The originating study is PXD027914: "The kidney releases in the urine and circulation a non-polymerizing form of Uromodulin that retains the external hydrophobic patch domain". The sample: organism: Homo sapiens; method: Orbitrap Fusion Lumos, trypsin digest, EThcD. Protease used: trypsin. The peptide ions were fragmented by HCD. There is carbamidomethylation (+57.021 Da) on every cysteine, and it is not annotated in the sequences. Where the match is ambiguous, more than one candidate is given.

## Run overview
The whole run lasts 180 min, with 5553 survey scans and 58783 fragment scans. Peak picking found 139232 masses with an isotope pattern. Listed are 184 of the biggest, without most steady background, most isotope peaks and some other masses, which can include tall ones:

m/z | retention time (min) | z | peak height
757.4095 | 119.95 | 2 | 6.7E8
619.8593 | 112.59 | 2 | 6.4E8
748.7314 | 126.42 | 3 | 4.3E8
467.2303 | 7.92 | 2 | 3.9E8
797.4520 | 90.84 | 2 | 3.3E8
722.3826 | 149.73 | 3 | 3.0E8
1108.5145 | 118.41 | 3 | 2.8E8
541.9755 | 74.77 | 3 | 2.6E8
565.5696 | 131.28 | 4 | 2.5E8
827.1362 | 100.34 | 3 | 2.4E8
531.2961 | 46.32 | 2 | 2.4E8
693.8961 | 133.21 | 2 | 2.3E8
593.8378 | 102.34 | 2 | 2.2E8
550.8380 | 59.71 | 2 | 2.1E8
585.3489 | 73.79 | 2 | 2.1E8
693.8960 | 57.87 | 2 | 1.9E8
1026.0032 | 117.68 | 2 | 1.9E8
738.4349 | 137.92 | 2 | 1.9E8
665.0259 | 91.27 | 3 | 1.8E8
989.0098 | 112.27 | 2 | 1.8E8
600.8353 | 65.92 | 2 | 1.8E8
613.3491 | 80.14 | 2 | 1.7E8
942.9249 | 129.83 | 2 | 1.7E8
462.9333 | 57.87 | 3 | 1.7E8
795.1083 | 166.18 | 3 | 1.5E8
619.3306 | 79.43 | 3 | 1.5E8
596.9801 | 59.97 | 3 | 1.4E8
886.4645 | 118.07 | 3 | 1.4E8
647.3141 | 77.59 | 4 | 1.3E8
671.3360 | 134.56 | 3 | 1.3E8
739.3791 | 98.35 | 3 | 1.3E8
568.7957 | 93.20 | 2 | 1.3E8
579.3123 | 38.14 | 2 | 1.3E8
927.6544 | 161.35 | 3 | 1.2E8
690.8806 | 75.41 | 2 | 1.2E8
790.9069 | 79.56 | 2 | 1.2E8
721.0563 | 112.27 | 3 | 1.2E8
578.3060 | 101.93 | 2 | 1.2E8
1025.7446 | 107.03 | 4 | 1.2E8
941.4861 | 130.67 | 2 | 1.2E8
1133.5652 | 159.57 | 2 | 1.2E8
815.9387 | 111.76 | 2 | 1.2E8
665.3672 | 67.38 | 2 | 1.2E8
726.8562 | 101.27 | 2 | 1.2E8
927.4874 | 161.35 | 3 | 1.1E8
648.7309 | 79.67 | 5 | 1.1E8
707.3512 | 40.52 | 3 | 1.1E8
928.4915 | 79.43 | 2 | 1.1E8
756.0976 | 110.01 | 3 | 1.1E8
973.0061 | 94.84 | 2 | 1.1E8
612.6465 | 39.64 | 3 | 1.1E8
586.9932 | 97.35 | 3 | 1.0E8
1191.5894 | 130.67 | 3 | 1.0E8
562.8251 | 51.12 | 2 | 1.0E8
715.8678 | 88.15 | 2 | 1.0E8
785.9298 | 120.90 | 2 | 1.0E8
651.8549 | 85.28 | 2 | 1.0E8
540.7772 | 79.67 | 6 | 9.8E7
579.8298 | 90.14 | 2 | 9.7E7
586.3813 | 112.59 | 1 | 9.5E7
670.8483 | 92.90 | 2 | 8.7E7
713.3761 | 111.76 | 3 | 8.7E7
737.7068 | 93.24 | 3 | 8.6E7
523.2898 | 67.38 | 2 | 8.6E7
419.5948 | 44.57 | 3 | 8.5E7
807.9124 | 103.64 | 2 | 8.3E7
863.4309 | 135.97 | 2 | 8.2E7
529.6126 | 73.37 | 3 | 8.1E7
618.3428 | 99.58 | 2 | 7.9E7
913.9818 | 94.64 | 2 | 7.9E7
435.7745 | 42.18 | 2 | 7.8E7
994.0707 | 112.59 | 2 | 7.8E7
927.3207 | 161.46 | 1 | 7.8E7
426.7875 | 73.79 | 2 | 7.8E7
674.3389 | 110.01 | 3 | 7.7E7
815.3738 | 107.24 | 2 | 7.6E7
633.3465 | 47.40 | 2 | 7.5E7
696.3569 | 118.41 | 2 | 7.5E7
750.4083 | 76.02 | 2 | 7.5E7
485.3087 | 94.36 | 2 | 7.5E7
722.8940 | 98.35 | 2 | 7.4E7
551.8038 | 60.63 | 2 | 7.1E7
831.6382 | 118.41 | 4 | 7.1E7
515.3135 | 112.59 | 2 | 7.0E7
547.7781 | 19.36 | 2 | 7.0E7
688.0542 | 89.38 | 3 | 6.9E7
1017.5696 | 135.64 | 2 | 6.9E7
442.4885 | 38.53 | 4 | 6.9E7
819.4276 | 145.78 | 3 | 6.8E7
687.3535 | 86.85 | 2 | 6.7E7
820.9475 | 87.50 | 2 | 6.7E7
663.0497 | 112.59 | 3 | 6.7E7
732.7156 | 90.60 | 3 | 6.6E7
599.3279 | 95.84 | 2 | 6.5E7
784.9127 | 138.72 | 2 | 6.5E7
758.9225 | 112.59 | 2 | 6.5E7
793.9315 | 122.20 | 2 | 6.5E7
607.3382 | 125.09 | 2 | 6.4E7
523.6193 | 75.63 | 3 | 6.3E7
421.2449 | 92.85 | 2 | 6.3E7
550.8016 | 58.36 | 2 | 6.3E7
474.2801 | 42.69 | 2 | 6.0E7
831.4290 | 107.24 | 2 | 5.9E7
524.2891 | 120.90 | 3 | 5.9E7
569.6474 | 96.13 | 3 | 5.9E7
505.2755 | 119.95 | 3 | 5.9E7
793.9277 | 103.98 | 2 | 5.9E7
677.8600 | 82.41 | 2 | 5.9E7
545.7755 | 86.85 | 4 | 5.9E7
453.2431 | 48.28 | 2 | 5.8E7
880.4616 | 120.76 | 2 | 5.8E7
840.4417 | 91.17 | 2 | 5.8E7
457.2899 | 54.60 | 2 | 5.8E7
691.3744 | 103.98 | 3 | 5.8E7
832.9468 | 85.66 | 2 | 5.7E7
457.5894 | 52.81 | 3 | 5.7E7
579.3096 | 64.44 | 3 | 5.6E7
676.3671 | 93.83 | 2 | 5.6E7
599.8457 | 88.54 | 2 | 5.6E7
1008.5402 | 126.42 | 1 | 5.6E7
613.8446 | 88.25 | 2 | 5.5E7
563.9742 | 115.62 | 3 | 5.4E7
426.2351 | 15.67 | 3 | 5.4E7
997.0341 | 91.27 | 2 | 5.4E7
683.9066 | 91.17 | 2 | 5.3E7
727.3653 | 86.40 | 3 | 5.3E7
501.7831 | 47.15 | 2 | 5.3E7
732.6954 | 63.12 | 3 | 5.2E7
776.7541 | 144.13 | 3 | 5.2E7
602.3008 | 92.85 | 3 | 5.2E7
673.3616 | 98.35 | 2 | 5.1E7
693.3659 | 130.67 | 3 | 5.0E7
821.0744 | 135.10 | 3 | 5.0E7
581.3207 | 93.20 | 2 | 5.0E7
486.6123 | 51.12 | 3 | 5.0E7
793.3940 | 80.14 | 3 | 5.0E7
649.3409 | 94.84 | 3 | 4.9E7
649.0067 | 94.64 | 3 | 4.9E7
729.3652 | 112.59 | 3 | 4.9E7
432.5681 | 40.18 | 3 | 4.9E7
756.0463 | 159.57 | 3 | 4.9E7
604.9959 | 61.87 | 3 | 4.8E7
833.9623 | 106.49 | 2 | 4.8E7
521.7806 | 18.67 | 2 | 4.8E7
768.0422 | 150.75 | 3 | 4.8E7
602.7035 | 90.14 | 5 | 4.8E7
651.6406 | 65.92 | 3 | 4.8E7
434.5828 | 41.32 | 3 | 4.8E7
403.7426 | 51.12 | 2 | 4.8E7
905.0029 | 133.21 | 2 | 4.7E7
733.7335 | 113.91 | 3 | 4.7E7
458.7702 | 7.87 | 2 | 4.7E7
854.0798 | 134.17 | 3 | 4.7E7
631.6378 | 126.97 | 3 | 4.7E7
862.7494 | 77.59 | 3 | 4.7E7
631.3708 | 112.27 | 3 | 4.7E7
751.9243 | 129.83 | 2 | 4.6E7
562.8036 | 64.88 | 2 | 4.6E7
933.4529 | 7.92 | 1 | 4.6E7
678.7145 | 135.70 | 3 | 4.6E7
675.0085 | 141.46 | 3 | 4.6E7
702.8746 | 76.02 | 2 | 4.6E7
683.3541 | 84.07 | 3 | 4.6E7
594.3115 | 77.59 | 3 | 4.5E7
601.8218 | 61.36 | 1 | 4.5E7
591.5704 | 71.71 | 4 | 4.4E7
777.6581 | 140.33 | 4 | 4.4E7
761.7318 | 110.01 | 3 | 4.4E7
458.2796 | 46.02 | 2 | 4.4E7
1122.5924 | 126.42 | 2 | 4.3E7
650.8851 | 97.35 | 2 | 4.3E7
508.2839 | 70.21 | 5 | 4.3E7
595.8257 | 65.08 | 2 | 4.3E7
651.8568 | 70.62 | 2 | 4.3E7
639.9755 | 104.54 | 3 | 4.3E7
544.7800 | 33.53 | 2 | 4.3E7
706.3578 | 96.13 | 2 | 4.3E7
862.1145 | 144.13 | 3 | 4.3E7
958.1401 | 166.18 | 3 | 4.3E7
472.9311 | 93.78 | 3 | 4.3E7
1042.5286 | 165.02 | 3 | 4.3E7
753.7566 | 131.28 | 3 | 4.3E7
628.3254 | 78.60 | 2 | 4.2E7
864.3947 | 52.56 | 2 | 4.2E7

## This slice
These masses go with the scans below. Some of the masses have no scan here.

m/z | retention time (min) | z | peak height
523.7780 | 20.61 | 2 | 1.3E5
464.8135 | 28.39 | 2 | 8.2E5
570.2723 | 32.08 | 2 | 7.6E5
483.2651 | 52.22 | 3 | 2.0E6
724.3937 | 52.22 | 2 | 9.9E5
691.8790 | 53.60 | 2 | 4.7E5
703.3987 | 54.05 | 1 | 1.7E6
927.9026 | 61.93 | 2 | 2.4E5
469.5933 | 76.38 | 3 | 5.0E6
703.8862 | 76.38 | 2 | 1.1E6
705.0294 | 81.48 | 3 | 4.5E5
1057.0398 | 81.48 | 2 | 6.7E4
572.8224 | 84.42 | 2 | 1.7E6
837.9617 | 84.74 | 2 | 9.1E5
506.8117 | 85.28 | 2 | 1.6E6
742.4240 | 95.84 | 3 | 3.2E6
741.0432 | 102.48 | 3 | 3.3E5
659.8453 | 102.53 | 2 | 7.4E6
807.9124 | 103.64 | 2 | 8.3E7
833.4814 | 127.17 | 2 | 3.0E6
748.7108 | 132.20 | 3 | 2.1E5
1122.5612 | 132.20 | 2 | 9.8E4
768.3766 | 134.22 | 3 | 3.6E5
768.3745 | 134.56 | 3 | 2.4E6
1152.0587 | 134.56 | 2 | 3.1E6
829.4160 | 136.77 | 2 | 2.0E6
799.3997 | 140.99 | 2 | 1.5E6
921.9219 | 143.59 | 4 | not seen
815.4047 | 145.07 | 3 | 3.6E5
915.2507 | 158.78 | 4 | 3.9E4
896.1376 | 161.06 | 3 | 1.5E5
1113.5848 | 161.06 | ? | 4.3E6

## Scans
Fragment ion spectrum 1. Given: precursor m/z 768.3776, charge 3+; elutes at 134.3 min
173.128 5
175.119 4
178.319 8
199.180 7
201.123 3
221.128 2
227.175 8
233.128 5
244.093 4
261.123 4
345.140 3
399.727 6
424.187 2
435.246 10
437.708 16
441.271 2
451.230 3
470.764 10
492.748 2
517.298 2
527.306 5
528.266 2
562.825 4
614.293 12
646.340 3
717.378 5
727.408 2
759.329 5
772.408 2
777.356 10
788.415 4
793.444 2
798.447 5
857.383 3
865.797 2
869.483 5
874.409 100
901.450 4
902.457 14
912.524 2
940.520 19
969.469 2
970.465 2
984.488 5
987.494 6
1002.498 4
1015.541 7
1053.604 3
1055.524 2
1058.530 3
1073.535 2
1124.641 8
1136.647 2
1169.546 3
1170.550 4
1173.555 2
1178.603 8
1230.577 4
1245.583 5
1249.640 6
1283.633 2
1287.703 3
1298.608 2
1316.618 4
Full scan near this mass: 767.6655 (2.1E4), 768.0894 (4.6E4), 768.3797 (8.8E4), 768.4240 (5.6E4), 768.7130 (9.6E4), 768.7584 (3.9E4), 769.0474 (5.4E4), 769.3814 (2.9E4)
Annotated peaks: 175.119 (y1) | 451.230 (y3) | 614.293 (y4) | 777.356 (y5) | 874.409 (y6) | 437.708 (y6(2+)) | 987.494 (y7) | 1058.530 (y8) | 1173.555 (y9) | 1230.577 (y10) | 227.175 (b2) | 441.271 (b4) | 772.408 (b7) | 901.450 (b8) | 1002.498 (b9) | 1073.535 (b10) | 1245.583 (b12) | 1316.618 (b13) | 857.383 (y6-NH3) | 970.465 (y7-NH3) | 984.488 (b9-H2O) | 1055.524 (b10-H2O) | 1298.608 (b13-H2O) | 199.180 (a2) | 233.128 (PY-CO internal) | 244.093 (AGD internal) | 261.123 (PY internal) | 345.140 (TAGD internal) | 424.187 (PYY internal)
Peptide matches:
1) LLVDTTEETAGDAIPYYFER, 0.99

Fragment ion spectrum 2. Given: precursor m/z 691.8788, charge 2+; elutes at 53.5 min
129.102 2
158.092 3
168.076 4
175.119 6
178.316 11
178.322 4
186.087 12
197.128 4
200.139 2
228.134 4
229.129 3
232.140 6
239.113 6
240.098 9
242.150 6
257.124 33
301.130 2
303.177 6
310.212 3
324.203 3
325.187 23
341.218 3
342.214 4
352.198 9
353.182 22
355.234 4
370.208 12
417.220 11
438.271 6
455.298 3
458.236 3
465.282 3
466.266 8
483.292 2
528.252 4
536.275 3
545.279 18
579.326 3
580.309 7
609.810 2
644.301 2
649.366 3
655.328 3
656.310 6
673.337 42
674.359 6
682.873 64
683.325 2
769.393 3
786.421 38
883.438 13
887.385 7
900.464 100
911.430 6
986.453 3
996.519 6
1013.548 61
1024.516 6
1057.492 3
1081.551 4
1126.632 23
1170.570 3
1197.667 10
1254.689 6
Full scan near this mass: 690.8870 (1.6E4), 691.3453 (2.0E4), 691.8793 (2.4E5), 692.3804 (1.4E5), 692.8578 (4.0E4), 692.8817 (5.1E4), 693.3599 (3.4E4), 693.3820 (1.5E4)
Annotated peaks: 175.119 (y1) | 232.140 (y2) | 303.177 (y3) | 417.220 (y4) | 545.279 (y5) | 673.337 (y6) | 786.421 (y7) | 900.464 (y8) | 1013.548 (y9) | 1126.632 (y10) | 1197.667 (y11) | 1254.689 (y12) | 186.087 (b2) | 257.124 (b3) | 370.208 (b4) | 483.292 (b5) | 528.252 (y5-NH3) | 656.310 (y6-NH3) | 769.393 (y7-NH3) | 883.438 (y8-NH3) | 996.519 (y9-NH3) | 168.076 (b2-H2O) | 239.113 (b3-H2O) | 240.098 (b3-NH3) | 352.198 (b4-H2O) | 353.182 (b4-NH3) | 465.282 (b5-H2O) | 466.266 (b5-NH3) | 579.326 (b6-H2O) | 580.309 (b6-NH3) | 158.092 (a2) | 229.129 (a3) | 342.214 (a4) | 455.298 (a5) | 682.873 (p-H2O(2+)) | 200.139 (LN-CO internal) | 228.134 (LN internal) | 242.150 (LQ internal) | 341.218 (LLN internal) | 355.234 (GALL internal)
Peptide matches:
1) QGALLNLQQNAGR, 0.99

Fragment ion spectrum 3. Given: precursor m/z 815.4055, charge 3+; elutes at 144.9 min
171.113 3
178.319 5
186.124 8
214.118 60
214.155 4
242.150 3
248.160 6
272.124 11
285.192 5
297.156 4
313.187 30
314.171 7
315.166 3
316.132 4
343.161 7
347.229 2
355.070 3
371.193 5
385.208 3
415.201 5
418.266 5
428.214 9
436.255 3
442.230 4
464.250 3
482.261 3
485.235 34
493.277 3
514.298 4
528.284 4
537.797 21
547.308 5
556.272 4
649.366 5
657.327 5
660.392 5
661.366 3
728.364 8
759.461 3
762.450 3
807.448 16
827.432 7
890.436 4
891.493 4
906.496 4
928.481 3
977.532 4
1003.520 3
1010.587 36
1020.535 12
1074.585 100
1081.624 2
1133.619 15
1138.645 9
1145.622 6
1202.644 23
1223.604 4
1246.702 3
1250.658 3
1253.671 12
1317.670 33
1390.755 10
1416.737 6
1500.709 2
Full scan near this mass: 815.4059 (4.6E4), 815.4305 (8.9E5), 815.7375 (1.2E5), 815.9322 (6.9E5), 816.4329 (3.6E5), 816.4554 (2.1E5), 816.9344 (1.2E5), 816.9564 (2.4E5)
Annotated peaks: 514.298 (y4) | 661.366 (y5) | 890.436 (y7) | 1003.520 (y8) | 1223.604 (y10) | 1500.709 (y13)
Peptide matches:
1) VCSAALQTLGGYGYLNDFPLER, 0.60

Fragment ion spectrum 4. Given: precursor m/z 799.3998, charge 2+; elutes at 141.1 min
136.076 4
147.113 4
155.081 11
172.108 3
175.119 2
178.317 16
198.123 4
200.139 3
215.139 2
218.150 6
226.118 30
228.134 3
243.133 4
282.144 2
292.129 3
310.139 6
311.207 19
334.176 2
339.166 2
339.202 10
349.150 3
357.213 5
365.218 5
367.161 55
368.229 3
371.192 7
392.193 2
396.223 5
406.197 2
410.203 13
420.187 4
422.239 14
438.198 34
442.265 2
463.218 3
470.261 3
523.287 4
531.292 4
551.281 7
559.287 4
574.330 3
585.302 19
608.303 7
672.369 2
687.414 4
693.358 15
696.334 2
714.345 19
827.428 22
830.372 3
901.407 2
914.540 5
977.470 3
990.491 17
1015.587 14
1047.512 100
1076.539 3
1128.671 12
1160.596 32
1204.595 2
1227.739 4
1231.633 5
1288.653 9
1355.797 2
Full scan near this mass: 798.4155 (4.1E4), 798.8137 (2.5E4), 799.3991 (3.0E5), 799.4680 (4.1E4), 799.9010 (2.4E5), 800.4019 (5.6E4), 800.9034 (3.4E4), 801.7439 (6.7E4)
Annotated peaks: 147.113 (y1) | 218.150 (y2) | 365.218 (y3) | 422.239 (y4) | 585.302 (y5) | 714.345 (y6) | 827.428 (y7) | 990.491 (y8) | 1047.512 (y9) | 1160.596 (y10) | 1231.633 (y11) | 1288.653 (y12) | 693.358 (y13(2+)) | 310.139 (b3) | 367.161 (b4) | 438.198 (b5) | 551.281 (b6) | 608.303 (b7) | 200.139 (y2-H2O) | 696.334 (y6-H2O) | 292.129 (b3-H2O) | 349.150 (b4-H2O) | 420.187 (b5-H2O) | 282.144 (a3) | 339.166 (a4) | 410.203 (a5) | 523.287 (a6) | 155.081 (PG internal) | 215.139 (IE-CO internal) | 226.118 (PGA internal) | 243.133 (IE internal) | 334.176 (IGY internal) | 339.202 (PGAI internal) | 396.223 (PGAIG internal) | 406.197 (YIE internal) | 463.218 (GYIE internal) | 559.287 (PGAIGY internal) | 136.076 (imm(Y))
Peptide matches:
1) [-17.0265]-QTPGAIGYIEYGFAK, 0.99

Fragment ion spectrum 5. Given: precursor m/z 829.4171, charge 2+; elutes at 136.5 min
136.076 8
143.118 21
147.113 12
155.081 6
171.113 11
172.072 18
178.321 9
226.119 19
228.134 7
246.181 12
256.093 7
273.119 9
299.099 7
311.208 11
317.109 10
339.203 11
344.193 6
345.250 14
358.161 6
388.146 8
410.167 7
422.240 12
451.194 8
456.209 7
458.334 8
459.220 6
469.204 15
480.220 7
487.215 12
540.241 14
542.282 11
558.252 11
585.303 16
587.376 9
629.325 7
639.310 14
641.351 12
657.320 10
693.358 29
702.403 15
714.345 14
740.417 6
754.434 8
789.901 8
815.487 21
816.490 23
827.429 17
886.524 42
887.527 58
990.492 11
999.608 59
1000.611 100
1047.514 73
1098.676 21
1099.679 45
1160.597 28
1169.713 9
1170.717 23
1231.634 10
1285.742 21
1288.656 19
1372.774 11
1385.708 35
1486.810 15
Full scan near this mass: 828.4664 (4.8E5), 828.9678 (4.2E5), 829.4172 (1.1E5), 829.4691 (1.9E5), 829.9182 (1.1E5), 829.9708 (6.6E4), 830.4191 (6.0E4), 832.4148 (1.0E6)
Relative to scan 4, this peptide measures about 60.03 Da heavier. Shared peaks include that scan's y6, y7, y8, y9, y10, y11, y12 and y13(2+).
Annotated peaks: 147.113 (y1) | 422.240 (y4) | 585.303 (y5) | 714.345 (y6) | 827.429 (y7) | 990.492 (y8) | 1047.514 (y9) | 1160.597 (y10) | 1231.634 (y11) | 1288.656 (y12) | 1385.708 (y13) | 693.358 (y13(2+)) | 172.072 (b1) | 273.119 (b2) | 256.093 (b2-NH3) | 410.167 (b4-NH3) | 480.220 (b5-H2O) | 226.119 (PGA internal) | 339.203 (PGAI internal) | 136.076 (imm(Y))
Peptide matches:
1) [+43.0058]-QTPGAIGYIEYGFAK, 0.85

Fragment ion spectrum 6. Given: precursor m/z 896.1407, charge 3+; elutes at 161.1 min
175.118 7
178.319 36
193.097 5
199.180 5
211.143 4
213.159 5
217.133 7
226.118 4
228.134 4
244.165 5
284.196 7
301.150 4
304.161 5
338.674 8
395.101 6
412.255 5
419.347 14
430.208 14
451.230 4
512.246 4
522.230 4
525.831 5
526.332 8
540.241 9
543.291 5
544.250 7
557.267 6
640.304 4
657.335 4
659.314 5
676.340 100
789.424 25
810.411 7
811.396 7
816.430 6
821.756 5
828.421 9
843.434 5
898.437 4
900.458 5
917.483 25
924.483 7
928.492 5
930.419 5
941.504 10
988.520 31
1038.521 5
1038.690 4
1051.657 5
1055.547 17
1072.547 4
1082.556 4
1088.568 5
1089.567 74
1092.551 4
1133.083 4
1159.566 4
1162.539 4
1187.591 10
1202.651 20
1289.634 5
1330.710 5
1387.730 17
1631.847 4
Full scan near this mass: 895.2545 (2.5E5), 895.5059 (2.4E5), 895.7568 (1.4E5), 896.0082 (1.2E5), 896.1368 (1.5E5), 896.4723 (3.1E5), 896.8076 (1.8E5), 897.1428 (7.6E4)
Annotated peaks: 175.118 (y1) | 304.161 (y2) | 451.230 (y3) | 226.118 (y3(2+)) | 676.340 (y5) | 338.674 (y5(2+)) | 789.424 (y6) | 917.483 (y7) | 988.520 (y8) | 1089.567 (y9) | 1202.651 (y10) | 1330.710 (y11) | 1387.730 (y12) | 1631.847 (y14) | 816.430 (y14(2+)) | 557.267 (b6) | 828.421 (b9) | 941.504 (b10) | 1055.547 (b11) | 659.314 (y5-NH3) | 900.458 (y7-NH3) | 1072.547 (y9-NH3) | 540.241 (b6-NH3) | 640.304 (b7-H2O) | 810.411 (b9-H2O) | 811.396 (b9-NH3) | 924.483 (b10-NH3) | 1038.521 (b11-NH3) | 211.143 (IP internal) | 228.134 (IN internal) | 284.196 (GLI internal) | 301.150 (TAQ internal) | 430.208 (PFGQ internal) | 543.291 (PFGQI internal)
Peptide matches:
1) ATNNGVTGLINPFGQITAQIPQFER, 0.99

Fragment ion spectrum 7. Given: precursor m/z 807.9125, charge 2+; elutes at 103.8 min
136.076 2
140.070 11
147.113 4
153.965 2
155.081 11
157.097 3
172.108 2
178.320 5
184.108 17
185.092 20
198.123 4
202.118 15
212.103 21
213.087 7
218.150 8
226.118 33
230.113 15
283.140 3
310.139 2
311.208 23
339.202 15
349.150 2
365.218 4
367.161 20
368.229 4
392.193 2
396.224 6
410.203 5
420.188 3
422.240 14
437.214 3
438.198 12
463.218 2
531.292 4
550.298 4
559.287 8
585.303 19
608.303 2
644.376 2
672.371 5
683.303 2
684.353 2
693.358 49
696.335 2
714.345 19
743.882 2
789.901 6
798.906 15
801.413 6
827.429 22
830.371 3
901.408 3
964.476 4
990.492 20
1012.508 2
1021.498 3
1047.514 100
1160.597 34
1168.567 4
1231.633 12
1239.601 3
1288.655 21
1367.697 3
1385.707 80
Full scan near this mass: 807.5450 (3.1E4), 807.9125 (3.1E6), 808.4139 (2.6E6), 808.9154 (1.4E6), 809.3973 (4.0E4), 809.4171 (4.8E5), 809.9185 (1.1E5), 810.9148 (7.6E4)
Relative to scan 4, the neutral mass is about 17.03 Da heavier. Shared peaks include scan 4's y6, y7, y8, y9, y10, y11, y12 and y13(2+).
Annotated peaks: 147.113 (y1) | 218.150 (y2) | 365.218 (y3) | 422.240 (y4) | 585.303 (y5) | 714.345 (y6) | 827.429 (y7) | 990.492 (y8) | 1047.514 (y9) | 1160.597 (y10) | 1231.633 (y11) | 1288.655 (y12) | 1385.707 (y13) | 693.358 (y13(2+)) | 743.882 (y14(2+)) | 230.113 (b2) | 696.335 (y6-H2O) | 1367.697 (y13-H2O) | 684.353 (y13-H2O(2+)) | 212.103 (b2-H2O) | 213.087 (b2-NH3) | 310.139 (b3-NH3) | 367.161 (b4-NH3) | 437.214 (b5-H2O) | 438.198 (b5-NH3) | 550.298 (b6-H2O) | 608.303 (b7-NH3) | 1012.508 (b10-H2O) | 202.118 (a2) | 798.906 (p-H2O(2+)) | 155.081 (PG internal) | 226.118 (PGA internal) | 339.202 (PGAI internal) | 396.224 (PGAIG internal) | 463.218 (GYIE internal) | 559.287 (PGAIGY internal) | 136.076 (imm(Y))
Peptide matches:
1) QTPGAIGYIEYGFAK, 0.99

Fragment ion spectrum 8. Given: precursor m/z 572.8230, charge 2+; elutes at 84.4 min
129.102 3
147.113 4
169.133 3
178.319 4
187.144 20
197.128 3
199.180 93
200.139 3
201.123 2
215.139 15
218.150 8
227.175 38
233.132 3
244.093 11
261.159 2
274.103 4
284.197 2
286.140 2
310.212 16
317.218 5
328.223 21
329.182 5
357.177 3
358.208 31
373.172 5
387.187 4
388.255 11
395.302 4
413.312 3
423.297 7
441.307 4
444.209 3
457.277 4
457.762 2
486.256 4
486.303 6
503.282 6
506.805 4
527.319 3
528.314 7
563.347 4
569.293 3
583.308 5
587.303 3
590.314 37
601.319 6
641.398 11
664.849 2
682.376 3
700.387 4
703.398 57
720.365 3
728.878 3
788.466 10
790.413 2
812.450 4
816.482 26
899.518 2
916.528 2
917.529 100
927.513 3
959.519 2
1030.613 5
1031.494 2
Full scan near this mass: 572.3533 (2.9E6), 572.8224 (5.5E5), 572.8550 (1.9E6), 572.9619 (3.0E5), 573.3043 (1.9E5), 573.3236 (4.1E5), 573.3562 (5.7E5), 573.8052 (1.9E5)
Annotated peaks: 147.113 (y1) | 261.159 (y3) | 358.208 (y4) | 457.277 (y5) | 528.314 (y6) | 641.398 (y7) | 788.466 (y8) | 244.093 (b3) | 357.177 (b4) | 129.102 (y1-H2O) | 329.182 (a4)
Peptide matches:
1) AGDLFLAVPGGK, 0.90
Probably mixed in: LITLISDAVAK [z=2] - 218.150 (y2) | 227.175 (b2) | 317.218 (y3) | 328.223 (b3) | 388.255 (y4) | 441.307 (b4) | 503.282 (y5) | 590.314 (y6) | 703.398 (y7) | 816.482 (y8) | 917.529 (y9) | 1030.613 (y10)

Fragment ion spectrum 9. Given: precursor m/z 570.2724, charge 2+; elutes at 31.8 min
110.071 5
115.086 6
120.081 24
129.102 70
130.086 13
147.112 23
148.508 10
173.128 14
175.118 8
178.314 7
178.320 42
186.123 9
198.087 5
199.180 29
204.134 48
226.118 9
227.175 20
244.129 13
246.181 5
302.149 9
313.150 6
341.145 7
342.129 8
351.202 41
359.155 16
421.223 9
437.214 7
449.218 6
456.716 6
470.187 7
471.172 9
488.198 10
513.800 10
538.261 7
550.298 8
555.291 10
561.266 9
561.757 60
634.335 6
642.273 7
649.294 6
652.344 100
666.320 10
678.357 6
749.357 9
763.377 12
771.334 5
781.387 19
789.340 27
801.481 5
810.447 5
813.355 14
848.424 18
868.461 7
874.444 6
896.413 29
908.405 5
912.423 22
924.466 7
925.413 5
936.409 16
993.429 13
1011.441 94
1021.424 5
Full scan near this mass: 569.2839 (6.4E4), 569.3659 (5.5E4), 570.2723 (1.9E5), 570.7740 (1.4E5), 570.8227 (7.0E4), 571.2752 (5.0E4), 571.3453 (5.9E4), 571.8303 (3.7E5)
Annotated peaks: 147.112 (y1) | 204.134 (y2) | 351.202 (y3) | 555.291 (y5) | 652.344 (y6) | 781.387 (y7) | 896.413 (y8) | 1011.441 (y9) | 244.129 (b2) | 359.155 (b3) | 488.198 (b4) | 642.273 (b6) | 789.340 (b7) | 936.409 (b8) | 993.429 (b9) | 129.102 (y1-H2O) | 130.086 (y1-NH3) | 186.123 (y2-H2O) | 538.261 (y5-NH3) | 763.377 (y7-H2O) | 226.118 (b2-H2O) | 341.145 (b3-H2O) | 342.129 (b3-NH3) | 470.187 (b4-H2O) | 471.172 (b4-NH3) | 771.334 (b7-H2O) | 561.266 (p-H2O(2+)) | 561.757 (p-NH3(2+)) | 302.149 (PGF internal) | 449.218 (PGFF internal) | 120.081 (imm(F))
Peptide matches:
1) KDDEPGFFGK, 0.99

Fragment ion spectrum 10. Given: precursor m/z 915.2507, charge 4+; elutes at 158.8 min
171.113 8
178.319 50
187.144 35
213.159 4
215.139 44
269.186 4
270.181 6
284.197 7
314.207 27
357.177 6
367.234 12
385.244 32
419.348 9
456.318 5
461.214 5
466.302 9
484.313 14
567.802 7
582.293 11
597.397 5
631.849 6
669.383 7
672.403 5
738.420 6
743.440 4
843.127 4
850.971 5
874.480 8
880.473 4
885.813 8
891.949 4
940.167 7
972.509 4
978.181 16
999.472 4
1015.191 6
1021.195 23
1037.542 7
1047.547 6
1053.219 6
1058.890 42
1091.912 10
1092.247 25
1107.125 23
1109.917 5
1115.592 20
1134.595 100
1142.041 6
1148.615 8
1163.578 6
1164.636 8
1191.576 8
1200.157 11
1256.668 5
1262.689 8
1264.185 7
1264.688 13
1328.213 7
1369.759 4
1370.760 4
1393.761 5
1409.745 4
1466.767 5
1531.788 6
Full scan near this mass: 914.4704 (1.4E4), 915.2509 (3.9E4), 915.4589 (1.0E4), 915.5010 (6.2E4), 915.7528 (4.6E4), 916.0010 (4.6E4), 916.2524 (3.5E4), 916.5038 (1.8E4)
Annotated peaks: 672.403 (y6) | 743.440 (y7) | 874.480 (y8) | 1037.542 (y9) | 1134.595 (y10) | 567.802 (y10(2+)) | 1262.689 (y11) | 631.849 (y11(2+)) | 850.971 (y15(2+)) | 1107.125 (y20(2+)) | 738.420 (y20(3+)) | 1164.636 (y21(2+)) | 1200.157 (y22(2+)) | 1264.185 (y23(2+)) | 843.127 (y23(3+)) | 1328.213 (y24(2+)) | 885.813 (y24(3+)) | 1409.745 (y25(2+)) | 940.167 (y25(3+)) | 1466.767 (y26(2+)) | 978.181 (y26(3+)) | 1021.195 (y27(3+)) | 1058.890 (y28(3+)) | 1091.912 (y29(3+)) | 1115.592 (y30(3+)) | 1148.615 (y31(3+)) | 215.139 (b2) | 314.207 (b3) | 385.244 (b4) | 484.313 (b5) | 597.397 (b6) | 972.509 (b26(3+)) | 367.234 (b4-H2O) | 466.302 (b5-H2O) | 187.144 (a2) | 456.318 (a5) | 171.113 (VA internal) | 213.159 (LV internal) | 270.181 (VAV internal) | 284.197 (LVA internal) | 357.177 (LEN internal) | 1092.247 (y29(3+) 13C) | 1264.688 (y23(2+) 13C)
Peptide matches:
1) TLVAVLENYQQADGSIRVPEVLKPYMAGVEVIR, 0.99

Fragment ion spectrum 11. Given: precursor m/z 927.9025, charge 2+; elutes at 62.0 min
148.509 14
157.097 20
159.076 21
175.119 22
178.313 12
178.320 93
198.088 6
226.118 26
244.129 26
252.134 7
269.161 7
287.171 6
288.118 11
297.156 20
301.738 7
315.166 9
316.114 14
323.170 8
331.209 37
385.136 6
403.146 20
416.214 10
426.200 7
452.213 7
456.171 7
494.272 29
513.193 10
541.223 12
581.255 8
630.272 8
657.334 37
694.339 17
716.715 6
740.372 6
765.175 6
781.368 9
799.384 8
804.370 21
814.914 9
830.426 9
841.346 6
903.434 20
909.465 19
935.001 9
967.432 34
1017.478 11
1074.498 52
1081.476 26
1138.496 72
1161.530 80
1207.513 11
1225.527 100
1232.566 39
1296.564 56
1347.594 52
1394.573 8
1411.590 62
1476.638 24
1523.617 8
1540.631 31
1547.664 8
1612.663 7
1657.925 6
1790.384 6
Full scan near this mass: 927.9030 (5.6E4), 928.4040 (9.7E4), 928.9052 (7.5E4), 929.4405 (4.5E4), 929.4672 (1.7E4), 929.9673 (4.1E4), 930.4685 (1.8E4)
Annotated peaks: 175.119 (y1) | 331.209 (y3) | 494.272 (y4) | 657.334 (y5) | 804.370 (y6) | 967.432 (y7) | 1081.476 (y8) | 1138.496 (y9) | 1225.527 (y10) | 1296.564 (y11) | 1411.590 (y12) | 1540.631 (y13) | 157.097 (b2) | 244.129 (b3) | 315.166 (b4) | 630.272 (b7) | 740.372 (y6-CH4SO) | 903.434 (y7-CH4SO) | 1017.478 (y8-CH4SO) | 1074.498 (y9-CH4SO) | 1161.530 (y10-CH4SO) | 1207.513 (y10-H2O) | 1232.566 (y11-CH4SO) | 1347.594 (y12-CH4SO) | 1394.573 (y12-NH3) | 1476.638 (y13-CH4SO) | 1523.617 (y13-NH3) | 1547.664 (y14-CH4SO) | 841.346 (y15-NH3(2+)) | 226.118 (b3-H2O) | 297.156 (b4-H2O) | 426.200 (b5-H2O) | 541.223 (b6-H2O) | 287.171 (a4) | 159.076 (SA internal) | 288.118 (SAE internal) | 316.114 (AED internal) | 403.146 (SAED internal)
Peptide matches:
1) GVSAEDASGNYM[+15.9949]YYGVR, 0.99

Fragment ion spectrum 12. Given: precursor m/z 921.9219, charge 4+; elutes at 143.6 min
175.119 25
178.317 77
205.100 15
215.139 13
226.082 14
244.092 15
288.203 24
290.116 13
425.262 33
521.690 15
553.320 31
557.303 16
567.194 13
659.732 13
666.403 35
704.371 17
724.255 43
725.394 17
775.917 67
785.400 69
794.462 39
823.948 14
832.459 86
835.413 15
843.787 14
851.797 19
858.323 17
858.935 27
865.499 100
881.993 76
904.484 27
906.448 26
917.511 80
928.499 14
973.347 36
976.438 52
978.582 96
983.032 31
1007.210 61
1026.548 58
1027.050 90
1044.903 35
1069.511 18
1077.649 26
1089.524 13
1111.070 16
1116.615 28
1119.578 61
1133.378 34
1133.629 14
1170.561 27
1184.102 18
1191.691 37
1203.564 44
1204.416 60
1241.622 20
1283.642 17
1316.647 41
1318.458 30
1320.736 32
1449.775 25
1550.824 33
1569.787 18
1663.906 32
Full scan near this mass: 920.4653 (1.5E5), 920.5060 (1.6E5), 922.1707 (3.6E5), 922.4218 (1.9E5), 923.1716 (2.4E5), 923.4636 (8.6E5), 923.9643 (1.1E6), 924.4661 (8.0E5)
Annotated peaks: 175.119 (y1) | 288.203 (y2) | 425.262 (y3) | 553.320 (y4) | 666.403 (y5) | 794.462 (y6) | 865.499 (y7) | 978.582 (y8) | 1077.649 (y9) | 1191.691 (y10) | 1320.736 (y11) | 1449.775 (y12) | 725.394 (y12(2+)) | 1550.824 (y13) | 775.917 (y13(2+)) | 1663.906 (y14) | 832.459 (y14(2+)) | 881.993 (y15(2+)) | 917.511 (y16(2+)) | 983.032 (y17(2+)) | 1026.548 (y18(2+)) | 1119.578 (y20(2+)) | 1184.102 (y21(2+)) | 858.323 (b7) | 973.347 (b8) | 1133.378 (b9) | 567.194 (b9(2+)) | 1204.416 (b10) | 1318.458 (b11) | 659.732 (b11(2+)) | 724.255 (b12(2+)) | 823.948 (y14-NH3(2+)) | 1111.070 (y20-NH3(2+)) | 851.797 (b15-H2O(2+)) | 205.100 (a2) | 215.139 (LT internal) | 226.082 (NE-H2O internal) | 244.092 (NE internal) | 290.116 (SMA internal) | 1027.050 (y18(2+) 13C)
Peptide matches:
1) TMVHDNCDCANEGESMAVLTEENVIAQLQHLR, 0.99
Probably mixed in: SEEDVLTYAMFPDIGR [z=2] - 557.303 (y5) | 704.371 (y6) | 835.413 (y7) | 906.448 (y8) | 1069.511 (y9) | 1170.561 (y10) | 1283.642 (y11)

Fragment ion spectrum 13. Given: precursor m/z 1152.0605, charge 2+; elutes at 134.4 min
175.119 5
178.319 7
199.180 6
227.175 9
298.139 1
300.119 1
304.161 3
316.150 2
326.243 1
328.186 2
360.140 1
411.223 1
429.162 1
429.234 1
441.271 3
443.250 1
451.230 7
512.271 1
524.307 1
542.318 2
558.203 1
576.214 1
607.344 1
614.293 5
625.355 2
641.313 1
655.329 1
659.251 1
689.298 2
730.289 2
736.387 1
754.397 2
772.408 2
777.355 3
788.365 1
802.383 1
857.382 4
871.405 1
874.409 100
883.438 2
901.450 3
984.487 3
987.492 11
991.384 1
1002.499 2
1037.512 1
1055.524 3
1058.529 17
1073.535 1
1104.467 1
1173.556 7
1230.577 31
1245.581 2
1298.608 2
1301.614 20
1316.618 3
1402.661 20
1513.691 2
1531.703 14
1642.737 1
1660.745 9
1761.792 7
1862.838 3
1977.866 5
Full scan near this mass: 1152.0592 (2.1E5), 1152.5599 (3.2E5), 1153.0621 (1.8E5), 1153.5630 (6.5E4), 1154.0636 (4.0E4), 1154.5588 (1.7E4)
Same neutral mass as scan 1, in a different charge state and at about the same time. Recurring here: that scan's y3, y4, y5, y6, y7, y8, y9 and y10.
Annotated peaks: 175.119 (y1) | 304.161 (y2) | 451.230 (y3) | 614.293 (y4) | 777.355 (y5) | 874.409 (y6) | 987.492 (y7) | 1058.529 (y8) | 1173.556 (y9) | 1230.577 (y10) | 1301.614 (y11) | 1402.661 (y12) | 1531.703 (y13) | 1660.745 (y14) | 1761.792 (y15) | 1862.838 (y16) | 1977.866 (y17) | 227.175 (b2) | 326.243 (b3) | 441.271 (b4) | 542.318 (b5) | 772.408 (b7) | 901.450 (b8) | 1002.499 (b9) | 1073.535 (b10) | 1245.581 (b12) | 1316.618 (b13) | 857.382 (y6-NH3) | 1513.691 (y13-H2O) | 1642.737 (y14-H2O) | 524.307 (b5-H2O) | 625.355 (b6-H2O) | 754.397 (b7-H2O) | 883.438 (b8-H2O) | 984.487 (b9-H2O) | 1055.524 (b10-H2O) | 1298.608 (b13-H2O) | 199.180 (a2) | 298.139 (VDT-H2O internal) | 316.150 (VDT internal) | 328.186 (LVD internal) | 360.140 (TEE internal) | 429.234 (LVDT internal)
Peptide matches:
1) LLVDTTEETAGDAIPYYFER, 0.99

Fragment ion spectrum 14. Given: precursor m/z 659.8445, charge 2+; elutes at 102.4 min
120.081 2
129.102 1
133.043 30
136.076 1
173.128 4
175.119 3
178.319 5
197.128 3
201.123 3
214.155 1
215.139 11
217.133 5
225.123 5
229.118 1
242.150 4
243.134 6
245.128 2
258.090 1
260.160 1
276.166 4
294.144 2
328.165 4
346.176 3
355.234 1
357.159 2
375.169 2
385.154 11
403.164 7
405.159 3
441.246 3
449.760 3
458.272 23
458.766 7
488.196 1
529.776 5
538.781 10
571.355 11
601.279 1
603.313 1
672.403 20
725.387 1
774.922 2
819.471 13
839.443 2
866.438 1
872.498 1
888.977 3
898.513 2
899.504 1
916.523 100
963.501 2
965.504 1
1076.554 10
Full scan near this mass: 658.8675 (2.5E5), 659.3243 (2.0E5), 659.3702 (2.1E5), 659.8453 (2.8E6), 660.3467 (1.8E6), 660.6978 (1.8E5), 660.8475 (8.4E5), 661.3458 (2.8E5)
Annotated peaks: 175.119 (y1) | 458.272 (y4) | 571.355 (y5) | 672.403 (y6) | 819.471 (y7) | 916.523 (y8) | 458.766 (y8(2+)) | 1076.554 (y9) | 538.781 (y9(2+)) | 243.134 (b2) | 403.164 (b3) | 441.246 (y4-NH3) | 898.513 (y8-H2O) | 899.504 (y8-NH3) | 449.760 (y8-H2O(2+)) | 529.776 (y9-H2O(2+)) | 225.123 (b2-H2O) | 385.154 (b3-H2O) | 215.139 (a2) | 375.169 (a3) | 217.133 (PF-CO internal) | 245.128 (PF internal) | 258.090 (CP internal) | 328.165 (PFT-H2O internal) | 346.176 (PFT internal) | 405.159 (CPF internal) | 120.081 (imm(F)) | 133.043 (imm(C(cam)))
Peptide matches:
1) ELCPFTLPSVR, 0.99

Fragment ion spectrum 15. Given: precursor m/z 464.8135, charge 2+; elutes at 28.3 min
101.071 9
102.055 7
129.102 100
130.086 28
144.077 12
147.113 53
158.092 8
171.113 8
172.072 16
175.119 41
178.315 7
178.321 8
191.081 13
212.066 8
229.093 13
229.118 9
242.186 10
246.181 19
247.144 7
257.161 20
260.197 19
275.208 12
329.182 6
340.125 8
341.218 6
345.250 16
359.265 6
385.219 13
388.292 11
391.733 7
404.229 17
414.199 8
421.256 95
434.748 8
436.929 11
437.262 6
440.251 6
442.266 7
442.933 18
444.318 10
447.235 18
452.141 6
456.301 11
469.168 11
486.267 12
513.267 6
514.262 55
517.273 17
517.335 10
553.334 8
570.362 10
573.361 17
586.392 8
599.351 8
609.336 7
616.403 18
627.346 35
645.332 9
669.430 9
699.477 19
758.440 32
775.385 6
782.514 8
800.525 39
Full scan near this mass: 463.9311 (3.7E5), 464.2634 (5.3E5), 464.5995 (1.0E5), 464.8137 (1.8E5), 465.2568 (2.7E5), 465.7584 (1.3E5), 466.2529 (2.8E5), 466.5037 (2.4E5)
Annotated peaks: 147.113 (y1) | 260.197 (y2) | 359.265 (y3) | 586.392 (y5) | 699.477 (y6) | 800.525 (y7) | 570.362 (b5) | 669.430 (b6) | 782.514 (b7) | 129.102 (y1-H2O) | 130.086 (y1-NH3) | 242.186 (y2-H2O) | 440.251 (b4-NH3) | 553.334 (b5-NH3) | 456.301 (p-NH3(2+)) | 329.182 (TLN internal) | 341.218 (LNI internal) | 442.266 (TLNI internal)
Peptide matches:
1) KTLNIVLK, 0.99
Probably mixed in: RVEELM[+15.9949]VELKK [z=3] - 275.208 (y2) | 385.219 (b3) | 388.292 (y3) | 514.262 (b4) | 517.335 (y4) | 616.403 (y5) | 627.346 (b5)

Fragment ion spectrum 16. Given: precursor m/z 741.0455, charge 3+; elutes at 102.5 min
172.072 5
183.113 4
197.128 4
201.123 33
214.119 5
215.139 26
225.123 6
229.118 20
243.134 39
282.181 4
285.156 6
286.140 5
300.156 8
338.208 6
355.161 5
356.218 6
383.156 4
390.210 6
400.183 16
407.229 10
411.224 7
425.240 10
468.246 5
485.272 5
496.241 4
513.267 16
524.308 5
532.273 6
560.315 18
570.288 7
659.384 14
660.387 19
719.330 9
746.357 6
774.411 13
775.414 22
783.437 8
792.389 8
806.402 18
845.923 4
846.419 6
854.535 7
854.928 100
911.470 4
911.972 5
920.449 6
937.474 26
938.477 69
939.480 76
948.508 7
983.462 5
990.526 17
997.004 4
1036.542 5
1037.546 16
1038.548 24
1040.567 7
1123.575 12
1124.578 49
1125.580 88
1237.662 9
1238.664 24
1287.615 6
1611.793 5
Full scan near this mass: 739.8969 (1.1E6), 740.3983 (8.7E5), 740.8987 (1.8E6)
Annotated peaks: 532.273 (y5) | 990.526 (y9) | 1287.615 (y11) | 1611.793 (y14) | 806.402 (y14(2+)) | 854.928 (y15(2+)) | 911.470 (y16(2+)) | 997.004 (y18(2+)) | 229.118 (b2) | 286.140 (b3) | 400.183 (b4) | 513.267 (b5) | 774.411 (y7-H2O) | 845.923 (y15-H2O(2+)) | 846.419 (y15-NH3(2+)) | 383.156 (b4-NH3) | 496.241 (b5-NH3) | 201.123 (a2) | 485.272 (a5) | 285.156 (LGN internal) | 300.156 (LGE internal) | 719.330 (PPNICH internal) | 911.972 (y16(2+) 13C)
Peptide matches:
1) DLGNLPPNICHPTFLGEQAK, 0.75
2) DLGNLPPNICHPSFLAEQAK, 0.15

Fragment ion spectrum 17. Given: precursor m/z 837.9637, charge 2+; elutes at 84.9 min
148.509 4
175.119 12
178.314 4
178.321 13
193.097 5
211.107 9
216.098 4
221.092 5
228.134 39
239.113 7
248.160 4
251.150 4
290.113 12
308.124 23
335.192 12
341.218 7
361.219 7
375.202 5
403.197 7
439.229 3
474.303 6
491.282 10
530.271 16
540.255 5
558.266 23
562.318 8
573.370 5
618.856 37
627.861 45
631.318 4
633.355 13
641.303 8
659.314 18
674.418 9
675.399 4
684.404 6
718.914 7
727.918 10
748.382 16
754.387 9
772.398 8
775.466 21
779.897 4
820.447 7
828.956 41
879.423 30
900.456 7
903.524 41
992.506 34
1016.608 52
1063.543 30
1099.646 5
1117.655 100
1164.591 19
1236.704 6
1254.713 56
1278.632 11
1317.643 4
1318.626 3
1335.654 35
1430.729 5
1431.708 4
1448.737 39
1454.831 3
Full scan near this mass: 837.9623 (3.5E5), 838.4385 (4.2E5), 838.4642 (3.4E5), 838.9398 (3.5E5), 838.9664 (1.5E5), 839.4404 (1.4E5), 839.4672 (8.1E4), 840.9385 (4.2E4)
Annotated peaks: 175.119 (y1) | 361.219 (y3) | 474.303 (y4) | 573.370 (y5) | 674.418 (y6) | 775.466 (y7) | 903.524 (y8) | 1016.608 (y9) | 1117.655 (y10) | 1254.713 (y11) | 627.861 (y11(2+)) | 684.404 (y12(2+)) | 1454.831 (y13) | 727.918 (y13(2+)) | 221.092 (b2) | 308.124 (b3) | 558.266 (b5) | 659.314 (b6) | 772.398 (b7) | 900.456 (b8) | 1099.646 (y10-H2O) | 1236.704 (y11-H2O) | 618.856 (y11-H2O(2+)) | 675.399 (y12-H2O(2+)) | 718.914 (y13-H2O(2+)) | 290.113 (b3-H2O) | 403.197 (b4-H2O) | 540.255 (b5-H2O) | 641.303 (b6-H2O) | 754.387 (b7-H2O) | 193.097 (a2) | 530.271 (a5) | 631.318 (a6) | 828.956 (p-H2O(2+)) | 239.113 (HT internal) | 251.150 (IH internal) | 439.229 (SIHT internal)
Peptide matches:
1) GYSIHTLQTTVLSVR, 0.99
Probably mixed in: VQLGNTALMDAAGVSTK [z=2] - 228.134 (b2) | 248.160 (y2) | 335.192 (y3) | 341.218 (b3) | 491.282 (y5) | 562.318 (y6) | 633.355 (y7) | 748.382 (y8) | 879.423 (y9) | 992.506 (y10) | 1063.543 (y11) | 1164.591 (y12) | 1278.632 (y13) | 1335.654 (y14) | 1448.737 (y15)

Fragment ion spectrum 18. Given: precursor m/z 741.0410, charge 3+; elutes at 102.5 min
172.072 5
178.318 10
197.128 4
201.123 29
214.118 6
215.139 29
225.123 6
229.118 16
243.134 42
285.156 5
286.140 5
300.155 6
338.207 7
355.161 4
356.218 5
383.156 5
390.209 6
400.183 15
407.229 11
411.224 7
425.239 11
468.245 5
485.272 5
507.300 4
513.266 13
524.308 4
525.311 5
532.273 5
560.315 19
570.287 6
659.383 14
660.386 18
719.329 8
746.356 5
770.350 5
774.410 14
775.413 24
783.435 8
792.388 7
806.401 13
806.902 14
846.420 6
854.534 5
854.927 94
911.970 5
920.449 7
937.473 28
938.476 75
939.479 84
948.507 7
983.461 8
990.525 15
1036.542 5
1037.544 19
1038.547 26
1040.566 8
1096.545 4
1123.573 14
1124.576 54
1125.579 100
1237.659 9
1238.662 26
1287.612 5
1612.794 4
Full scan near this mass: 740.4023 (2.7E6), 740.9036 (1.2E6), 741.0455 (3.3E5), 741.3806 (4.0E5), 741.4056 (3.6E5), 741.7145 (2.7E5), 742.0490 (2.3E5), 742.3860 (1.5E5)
Annotated peaks: 532.273 (y5) | 990.525 (y9) | 1287.612 (y11) | 806.401 (y14(2+)) | 854.927 (y15(2+)) | 229.118 (b2) | 286.140 (b3) | 400.183 (b4) | 513.266 (b5) | 774.410 (y7-H2O) | 846.420 (y15-NH3(2+)) | 383.156 (b4-NH3) | 201.123 (a2) | 485.272 (a5) | 285.156 (LGN internal) | 300.155 (LGE internal) | 719.329 (PPNICH internal) | 806.902 (y14(2+) 13C)
Peptide matches:
1) DLGNLPPNICHPTFLGEQAK, 0.75
2) DLGNLPPNICHPSFLAEQAK, 0.10

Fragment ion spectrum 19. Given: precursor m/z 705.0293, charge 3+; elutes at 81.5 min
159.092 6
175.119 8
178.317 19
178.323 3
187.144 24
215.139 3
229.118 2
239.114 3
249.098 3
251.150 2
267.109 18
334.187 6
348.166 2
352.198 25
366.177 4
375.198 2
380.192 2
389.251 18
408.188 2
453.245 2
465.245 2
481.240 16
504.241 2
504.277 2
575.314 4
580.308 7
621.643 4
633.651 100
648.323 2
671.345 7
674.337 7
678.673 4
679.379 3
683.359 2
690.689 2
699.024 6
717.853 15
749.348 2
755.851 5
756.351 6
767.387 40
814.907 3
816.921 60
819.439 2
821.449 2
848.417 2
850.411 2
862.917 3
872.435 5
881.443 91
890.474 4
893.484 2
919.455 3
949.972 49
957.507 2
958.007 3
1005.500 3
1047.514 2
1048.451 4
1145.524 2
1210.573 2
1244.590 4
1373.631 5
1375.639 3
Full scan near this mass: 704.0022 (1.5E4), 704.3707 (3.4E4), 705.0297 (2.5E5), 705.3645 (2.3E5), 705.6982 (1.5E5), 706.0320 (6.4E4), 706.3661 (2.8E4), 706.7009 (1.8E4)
Annotated peaks: 175.119 (y1) | 389.251 (y3) | 504.277 (y4) | 575.314 (y5) | 819.439 (y7) | 890.474 (y8) | 1005.500 (y9) | 674.337 (y12(2+)) | 717.853 (y13(2+)) | 767.387 (y14(2+)) | 816.921 (y15(2+)) | 881.443 (y16(2+)) | 949.972 (y17(2+)) | 633.651 (y17(3+)) | 671.345 (y18(3+)) | 215.139 (b2) | 352.198 (b3) | 481.240 (b4) | 580.308 (b5) | 679.379 (b6) | 862.917 (b16(2+)) | 919.455 (b17(2+)) | 872.435 (y16-H2O(2+)) | 334.187 (b3-H2O) | 187.144 (a2) | 453.245 (a4) | 699.024 (p-H2O(3+)) | 229.118 (EV internal) | 239.114 (HE-CO internal) | 249.098 (HE-H2O internal) | 251.150 (LH internal) | 267.109 (HE internal) | 348.166 (HEV-H2O internal) | 366.177 (HEV internal) | 380.192 (LHE internal) | 465.245 (HEVV internal)
Peptide matches:
1) TLHEVVSGERDALMADITR, 0.99

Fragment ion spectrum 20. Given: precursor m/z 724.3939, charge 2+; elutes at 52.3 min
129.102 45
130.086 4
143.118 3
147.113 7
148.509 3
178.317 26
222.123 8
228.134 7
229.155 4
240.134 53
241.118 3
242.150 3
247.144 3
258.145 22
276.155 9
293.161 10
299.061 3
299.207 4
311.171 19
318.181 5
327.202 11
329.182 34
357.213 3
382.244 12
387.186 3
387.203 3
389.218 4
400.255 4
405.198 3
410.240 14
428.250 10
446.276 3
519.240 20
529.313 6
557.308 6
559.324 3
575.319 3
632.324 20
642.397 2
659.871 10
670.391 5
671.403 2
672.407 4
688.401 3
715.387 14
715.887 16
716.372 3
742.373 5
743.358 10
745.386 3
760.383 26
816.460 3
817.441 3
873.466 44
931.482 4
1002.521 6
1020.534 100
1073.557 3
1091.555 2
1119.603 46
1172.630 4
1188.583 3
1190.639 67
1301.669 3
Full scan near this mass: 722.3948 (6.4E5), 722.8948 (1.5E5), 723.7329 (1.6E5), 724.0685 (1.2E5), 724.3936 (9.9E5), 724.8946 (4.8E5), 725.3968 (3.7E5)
Annotated peaks: 147.113 (y1) | 276.155 (y2) | 405.198 (y3) | 519.240 (y4) | 632.324 (y5) | 760.383 (y6) | 873.466 (y7) | 1020.534 (y8) | 1119.603 (y9) | 1190.639 (y10) | 659.871 (y11(2+)) | 258.145 (b2) | 329.182 (b3) | 428.250 (b4) | 575.319 (b5) | 688.401 (b6) | 816.460 (b7) | 1172.630 (b10) | 1301.669 (b11) | 129.102 (y1-H2O) | 130.086 (y1-NH3) | 387.186 (y3-H2O) | 742.373 (y6-H2O) | 743.358 (y6-NH3) | 1002.521 (y8-H2O) | 240.134 (b2-H2O) | 241.118 (b2-NH3) | 311.171 (b3-H2O) | 410.240 (b4-H2O) | 557.308 (b5-H2O) | 670.391 (b6-H2O) | 400.255 (a4) | 715.387 (p-H2O(2+)) | 228.134 (LN internal) | 242.150 (LQ internal) | 247.144 (VF internal) | 299.207 (KAV internal) | 318.181 (AVF internal) | 389.218 (FLQ internal) | 446.276 (KAVF internal) | 715.887 (p-H2O(2+) 13C)
Peptide matches:
1) EKAVFLQLNEEK, 0.99

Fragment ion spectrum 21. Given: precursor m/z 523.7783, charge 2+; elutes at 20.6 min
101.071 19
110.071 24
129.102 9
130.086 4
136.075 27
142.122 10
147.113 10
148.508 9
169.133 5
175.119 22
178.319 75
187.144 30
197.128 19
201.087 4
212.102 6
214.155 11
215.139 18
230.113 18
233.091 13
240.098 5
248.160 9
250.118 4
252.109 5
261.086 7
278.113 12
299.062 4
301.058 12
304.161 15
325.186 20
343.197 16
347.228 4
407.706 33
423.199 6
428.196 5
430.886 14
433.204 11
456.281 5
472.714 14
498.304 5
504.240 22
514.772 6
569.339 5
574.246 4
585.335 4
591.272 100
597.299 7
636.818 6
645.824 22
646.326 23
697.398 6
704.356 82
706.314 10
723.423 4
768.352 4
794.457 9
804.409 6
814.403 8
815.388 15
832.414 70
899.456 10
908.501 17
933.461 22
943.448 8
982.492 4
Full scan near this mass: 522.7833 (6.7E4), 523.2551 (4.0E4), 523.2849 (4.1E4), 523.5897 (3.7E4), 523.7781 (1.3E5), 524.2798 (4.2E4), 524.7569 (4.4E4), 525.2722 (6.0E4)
Annotated peaks: 175.119 (y1) | 304.161 (y2) | 433.204 (y3) | 504.240 (y4) | 591.272 (y5) | 704.356 (y6) | 832.414 (y7) | 933.461 (y8) | 215.139 (b2) | 343.197 (b3) | 456.281 (b4) | 574.246 (y5-NH3) | 814.403 (y7-H2O) | 815.388 (y7-NH3) | 407.706 (y7-H2O(2+)) | 197.128 (b2-H2O) | 325.186 (b3-H2O) | 187.144 (a2) | 514.772 (p-H2O(2+)) | 201.087 (AE internal) | 212.102 (TQ-H2O internal) | 230.113 (TQ internal) | 101.071 (imm(Q))
Peptide matches:
1) LTQLSAEER, 0.99

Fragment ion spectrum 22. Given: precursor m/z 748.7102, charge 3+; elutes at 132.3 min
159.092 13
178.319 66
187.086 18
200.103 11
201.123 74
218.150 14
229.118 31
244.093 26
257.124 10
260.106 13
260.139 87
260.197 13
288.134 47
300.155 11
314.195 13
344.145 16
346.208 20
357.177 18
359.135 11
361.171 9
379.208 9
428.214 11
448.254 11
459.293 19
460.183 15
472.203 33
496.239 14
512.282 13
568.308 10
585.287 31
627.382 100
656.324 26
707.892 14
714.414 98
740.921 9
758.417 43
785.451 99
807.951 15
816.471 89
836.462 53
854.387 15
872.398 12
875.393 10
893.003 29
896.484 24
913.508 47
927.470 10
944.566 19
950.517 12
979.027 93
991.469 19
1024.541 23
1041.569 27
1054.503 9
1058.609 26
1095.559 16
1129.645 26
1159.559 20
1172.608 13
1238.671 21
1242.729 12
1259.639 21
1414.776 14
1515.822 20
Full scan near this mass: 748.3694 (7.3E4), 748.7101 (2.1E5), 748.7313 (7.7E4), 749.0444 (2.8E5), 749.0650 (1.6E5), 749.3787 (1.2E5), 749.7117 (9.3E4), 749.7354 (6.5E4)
Annotated peaks: 218.150 (y2) | 346.208 (y3) | 459.293 (y4) | 627.382 (y6) | 314.195 (y6(2+)) | 714.414 (y7) | 785.451 (y8) | 913.508 (y9) | 1041.569 (y10) | 1172.608 (y11) | 1259.639 (y12) | 229.118 (b2) | 344.145 (b3) | 472.203 (b4) | 585.287 (b5) | 656.324 (b6) | 872.398 (b8) | 896.484 (y9-NH3) | 448.254 (y9-H2O(2+)) | 1024.541 (y10-NH3) | 512.282 (y10-H2O(2+)) | 854.387 (b8-H2O) | 1054.503 (b10-H2O) | 201.123 (a2) | 200.103 (QA internal) | 244.093 (DQ internal) | 257.124 (QQ internal) | 260.106 (MQ internal) | 357.177 (IDQ internal) | 428.214 (DQLA internal)
Peptide matches:
1) DIDQLASELSMQQASPALQAK, 0.99

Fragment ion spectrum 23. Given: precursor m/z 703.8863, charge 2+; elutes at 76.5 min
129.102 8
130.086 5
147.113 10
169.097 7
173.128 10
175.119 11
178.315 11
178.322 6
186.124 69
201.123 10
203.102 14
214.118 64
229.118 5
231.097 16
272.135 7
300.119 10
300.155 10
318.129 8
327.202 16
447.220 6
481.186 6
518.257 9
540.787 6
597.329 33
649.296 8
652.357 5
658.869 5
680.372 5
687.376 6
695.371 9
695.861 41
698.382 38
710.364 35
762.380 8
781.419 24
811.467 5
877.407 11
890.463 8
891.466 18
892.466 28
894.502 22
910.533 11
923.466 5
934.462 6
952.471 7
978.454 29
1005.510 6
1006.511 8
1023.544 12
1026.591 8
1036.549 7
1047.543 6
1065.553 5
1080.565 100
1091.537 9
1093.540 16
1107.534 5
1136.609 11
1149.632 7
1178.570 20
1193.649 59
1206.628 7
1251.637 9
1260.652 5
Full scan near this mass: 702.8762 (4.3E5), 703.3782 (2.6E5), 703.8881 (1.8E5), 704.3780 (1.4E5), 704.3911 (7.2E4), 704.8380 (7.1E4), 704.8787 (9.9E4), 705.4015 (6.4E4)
Annotated peaks: 147.113 (y1) | 680.372 (y5) | 781.419 (y6) | 894.502 (y7) | 1023.544 (y8) | 1080.565 (y9) | 540.787 (y9(2+)) | 1193.649 (y10) | 597.329 (y10(2+)) | 214.118 (b2) | 327.202 (b3) | 1260.652 (b11) | 129.102 (y1-H2O) | 130.086 (y1-NH3) | 1006.511 (y8-NH3) | 710.364 (b7-NH3) | 186.124 (a2) | 695.371 (p-NH3(2+)) | 203.102 (TT internal) | 300.155 (IGE internal)
Peptide matches:
1) NVIGEITTRFEK, 0.99

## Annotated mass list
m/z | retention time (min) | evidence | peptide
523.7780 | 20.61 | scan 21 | LTQLSAEER
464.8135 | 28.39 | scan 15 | KTLNIVLK
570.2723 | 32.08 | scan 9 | KDDEPGFFGK
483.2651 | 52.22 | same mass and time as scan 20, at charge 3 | EKAVFLQLNEEK
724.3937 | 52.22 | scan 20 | EKAVFLQLNEEK
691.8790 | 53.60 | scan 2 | QGALLNLQQNAGR
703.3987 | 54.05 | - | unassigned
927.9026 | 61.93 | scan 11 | GVSAEDASGNYM[+15.9949]YYGVR
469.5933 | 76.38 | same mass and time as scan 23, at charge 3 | NVIGEITTRFEK
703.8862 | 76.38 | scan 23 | NVIGEITTRFEK
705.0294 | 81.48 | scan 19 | TLHEVVSGERDALMADITR
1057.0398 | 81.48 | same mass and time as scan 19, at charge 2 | TLHEVVSGERDALMADITR
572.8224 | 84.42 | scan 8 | AGDLFLAVPGGK
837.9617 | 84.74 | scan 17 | GYSIHTLQTTVLSVR
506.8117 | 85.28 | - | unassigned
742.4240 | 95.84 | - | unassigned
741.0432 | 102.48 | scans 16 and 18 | DLGNLPPNICHPTFLGEQAK (uncertain)
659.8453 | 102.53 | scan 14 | ELCPFTLPSVR
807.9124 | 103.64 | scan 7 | QTPGAIGYIEYGFAK
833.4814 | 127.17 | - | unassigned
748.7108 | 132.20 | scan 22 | DIDQLASELSMQQASPALQAK
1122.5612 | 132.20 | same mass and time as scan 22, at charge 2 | DIDQLASELSMQQASPALQAK
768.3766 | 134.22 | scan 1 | LLVDTTEETAGDAIPYYFER
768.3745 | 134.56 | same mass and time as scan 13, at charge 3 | LLVDTTEETAGDAIPYYFER
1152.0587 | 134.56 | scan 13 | LLVDTTEETAGDAIPYYFER
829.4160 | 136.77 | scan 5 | [+43.0058]-QTPGAIGYIEYGFAK
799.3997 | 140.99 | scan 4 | [-17.0265]-QTPGAIGYIEYGFAK
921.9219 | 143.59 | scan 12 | TMVHDNCDCANEGESMAVLTEENVIAQLQHLR
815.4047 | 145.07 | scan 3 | VCSAALQTLGGYGYLNDFPLER (uncertain)
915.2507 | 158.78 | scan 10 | TLVAVLENYQQADGSIRVPEVLKPYMAGVEVIR
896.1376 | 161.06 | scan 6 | ATNNGVTGLINPFGQITAQIPQFER
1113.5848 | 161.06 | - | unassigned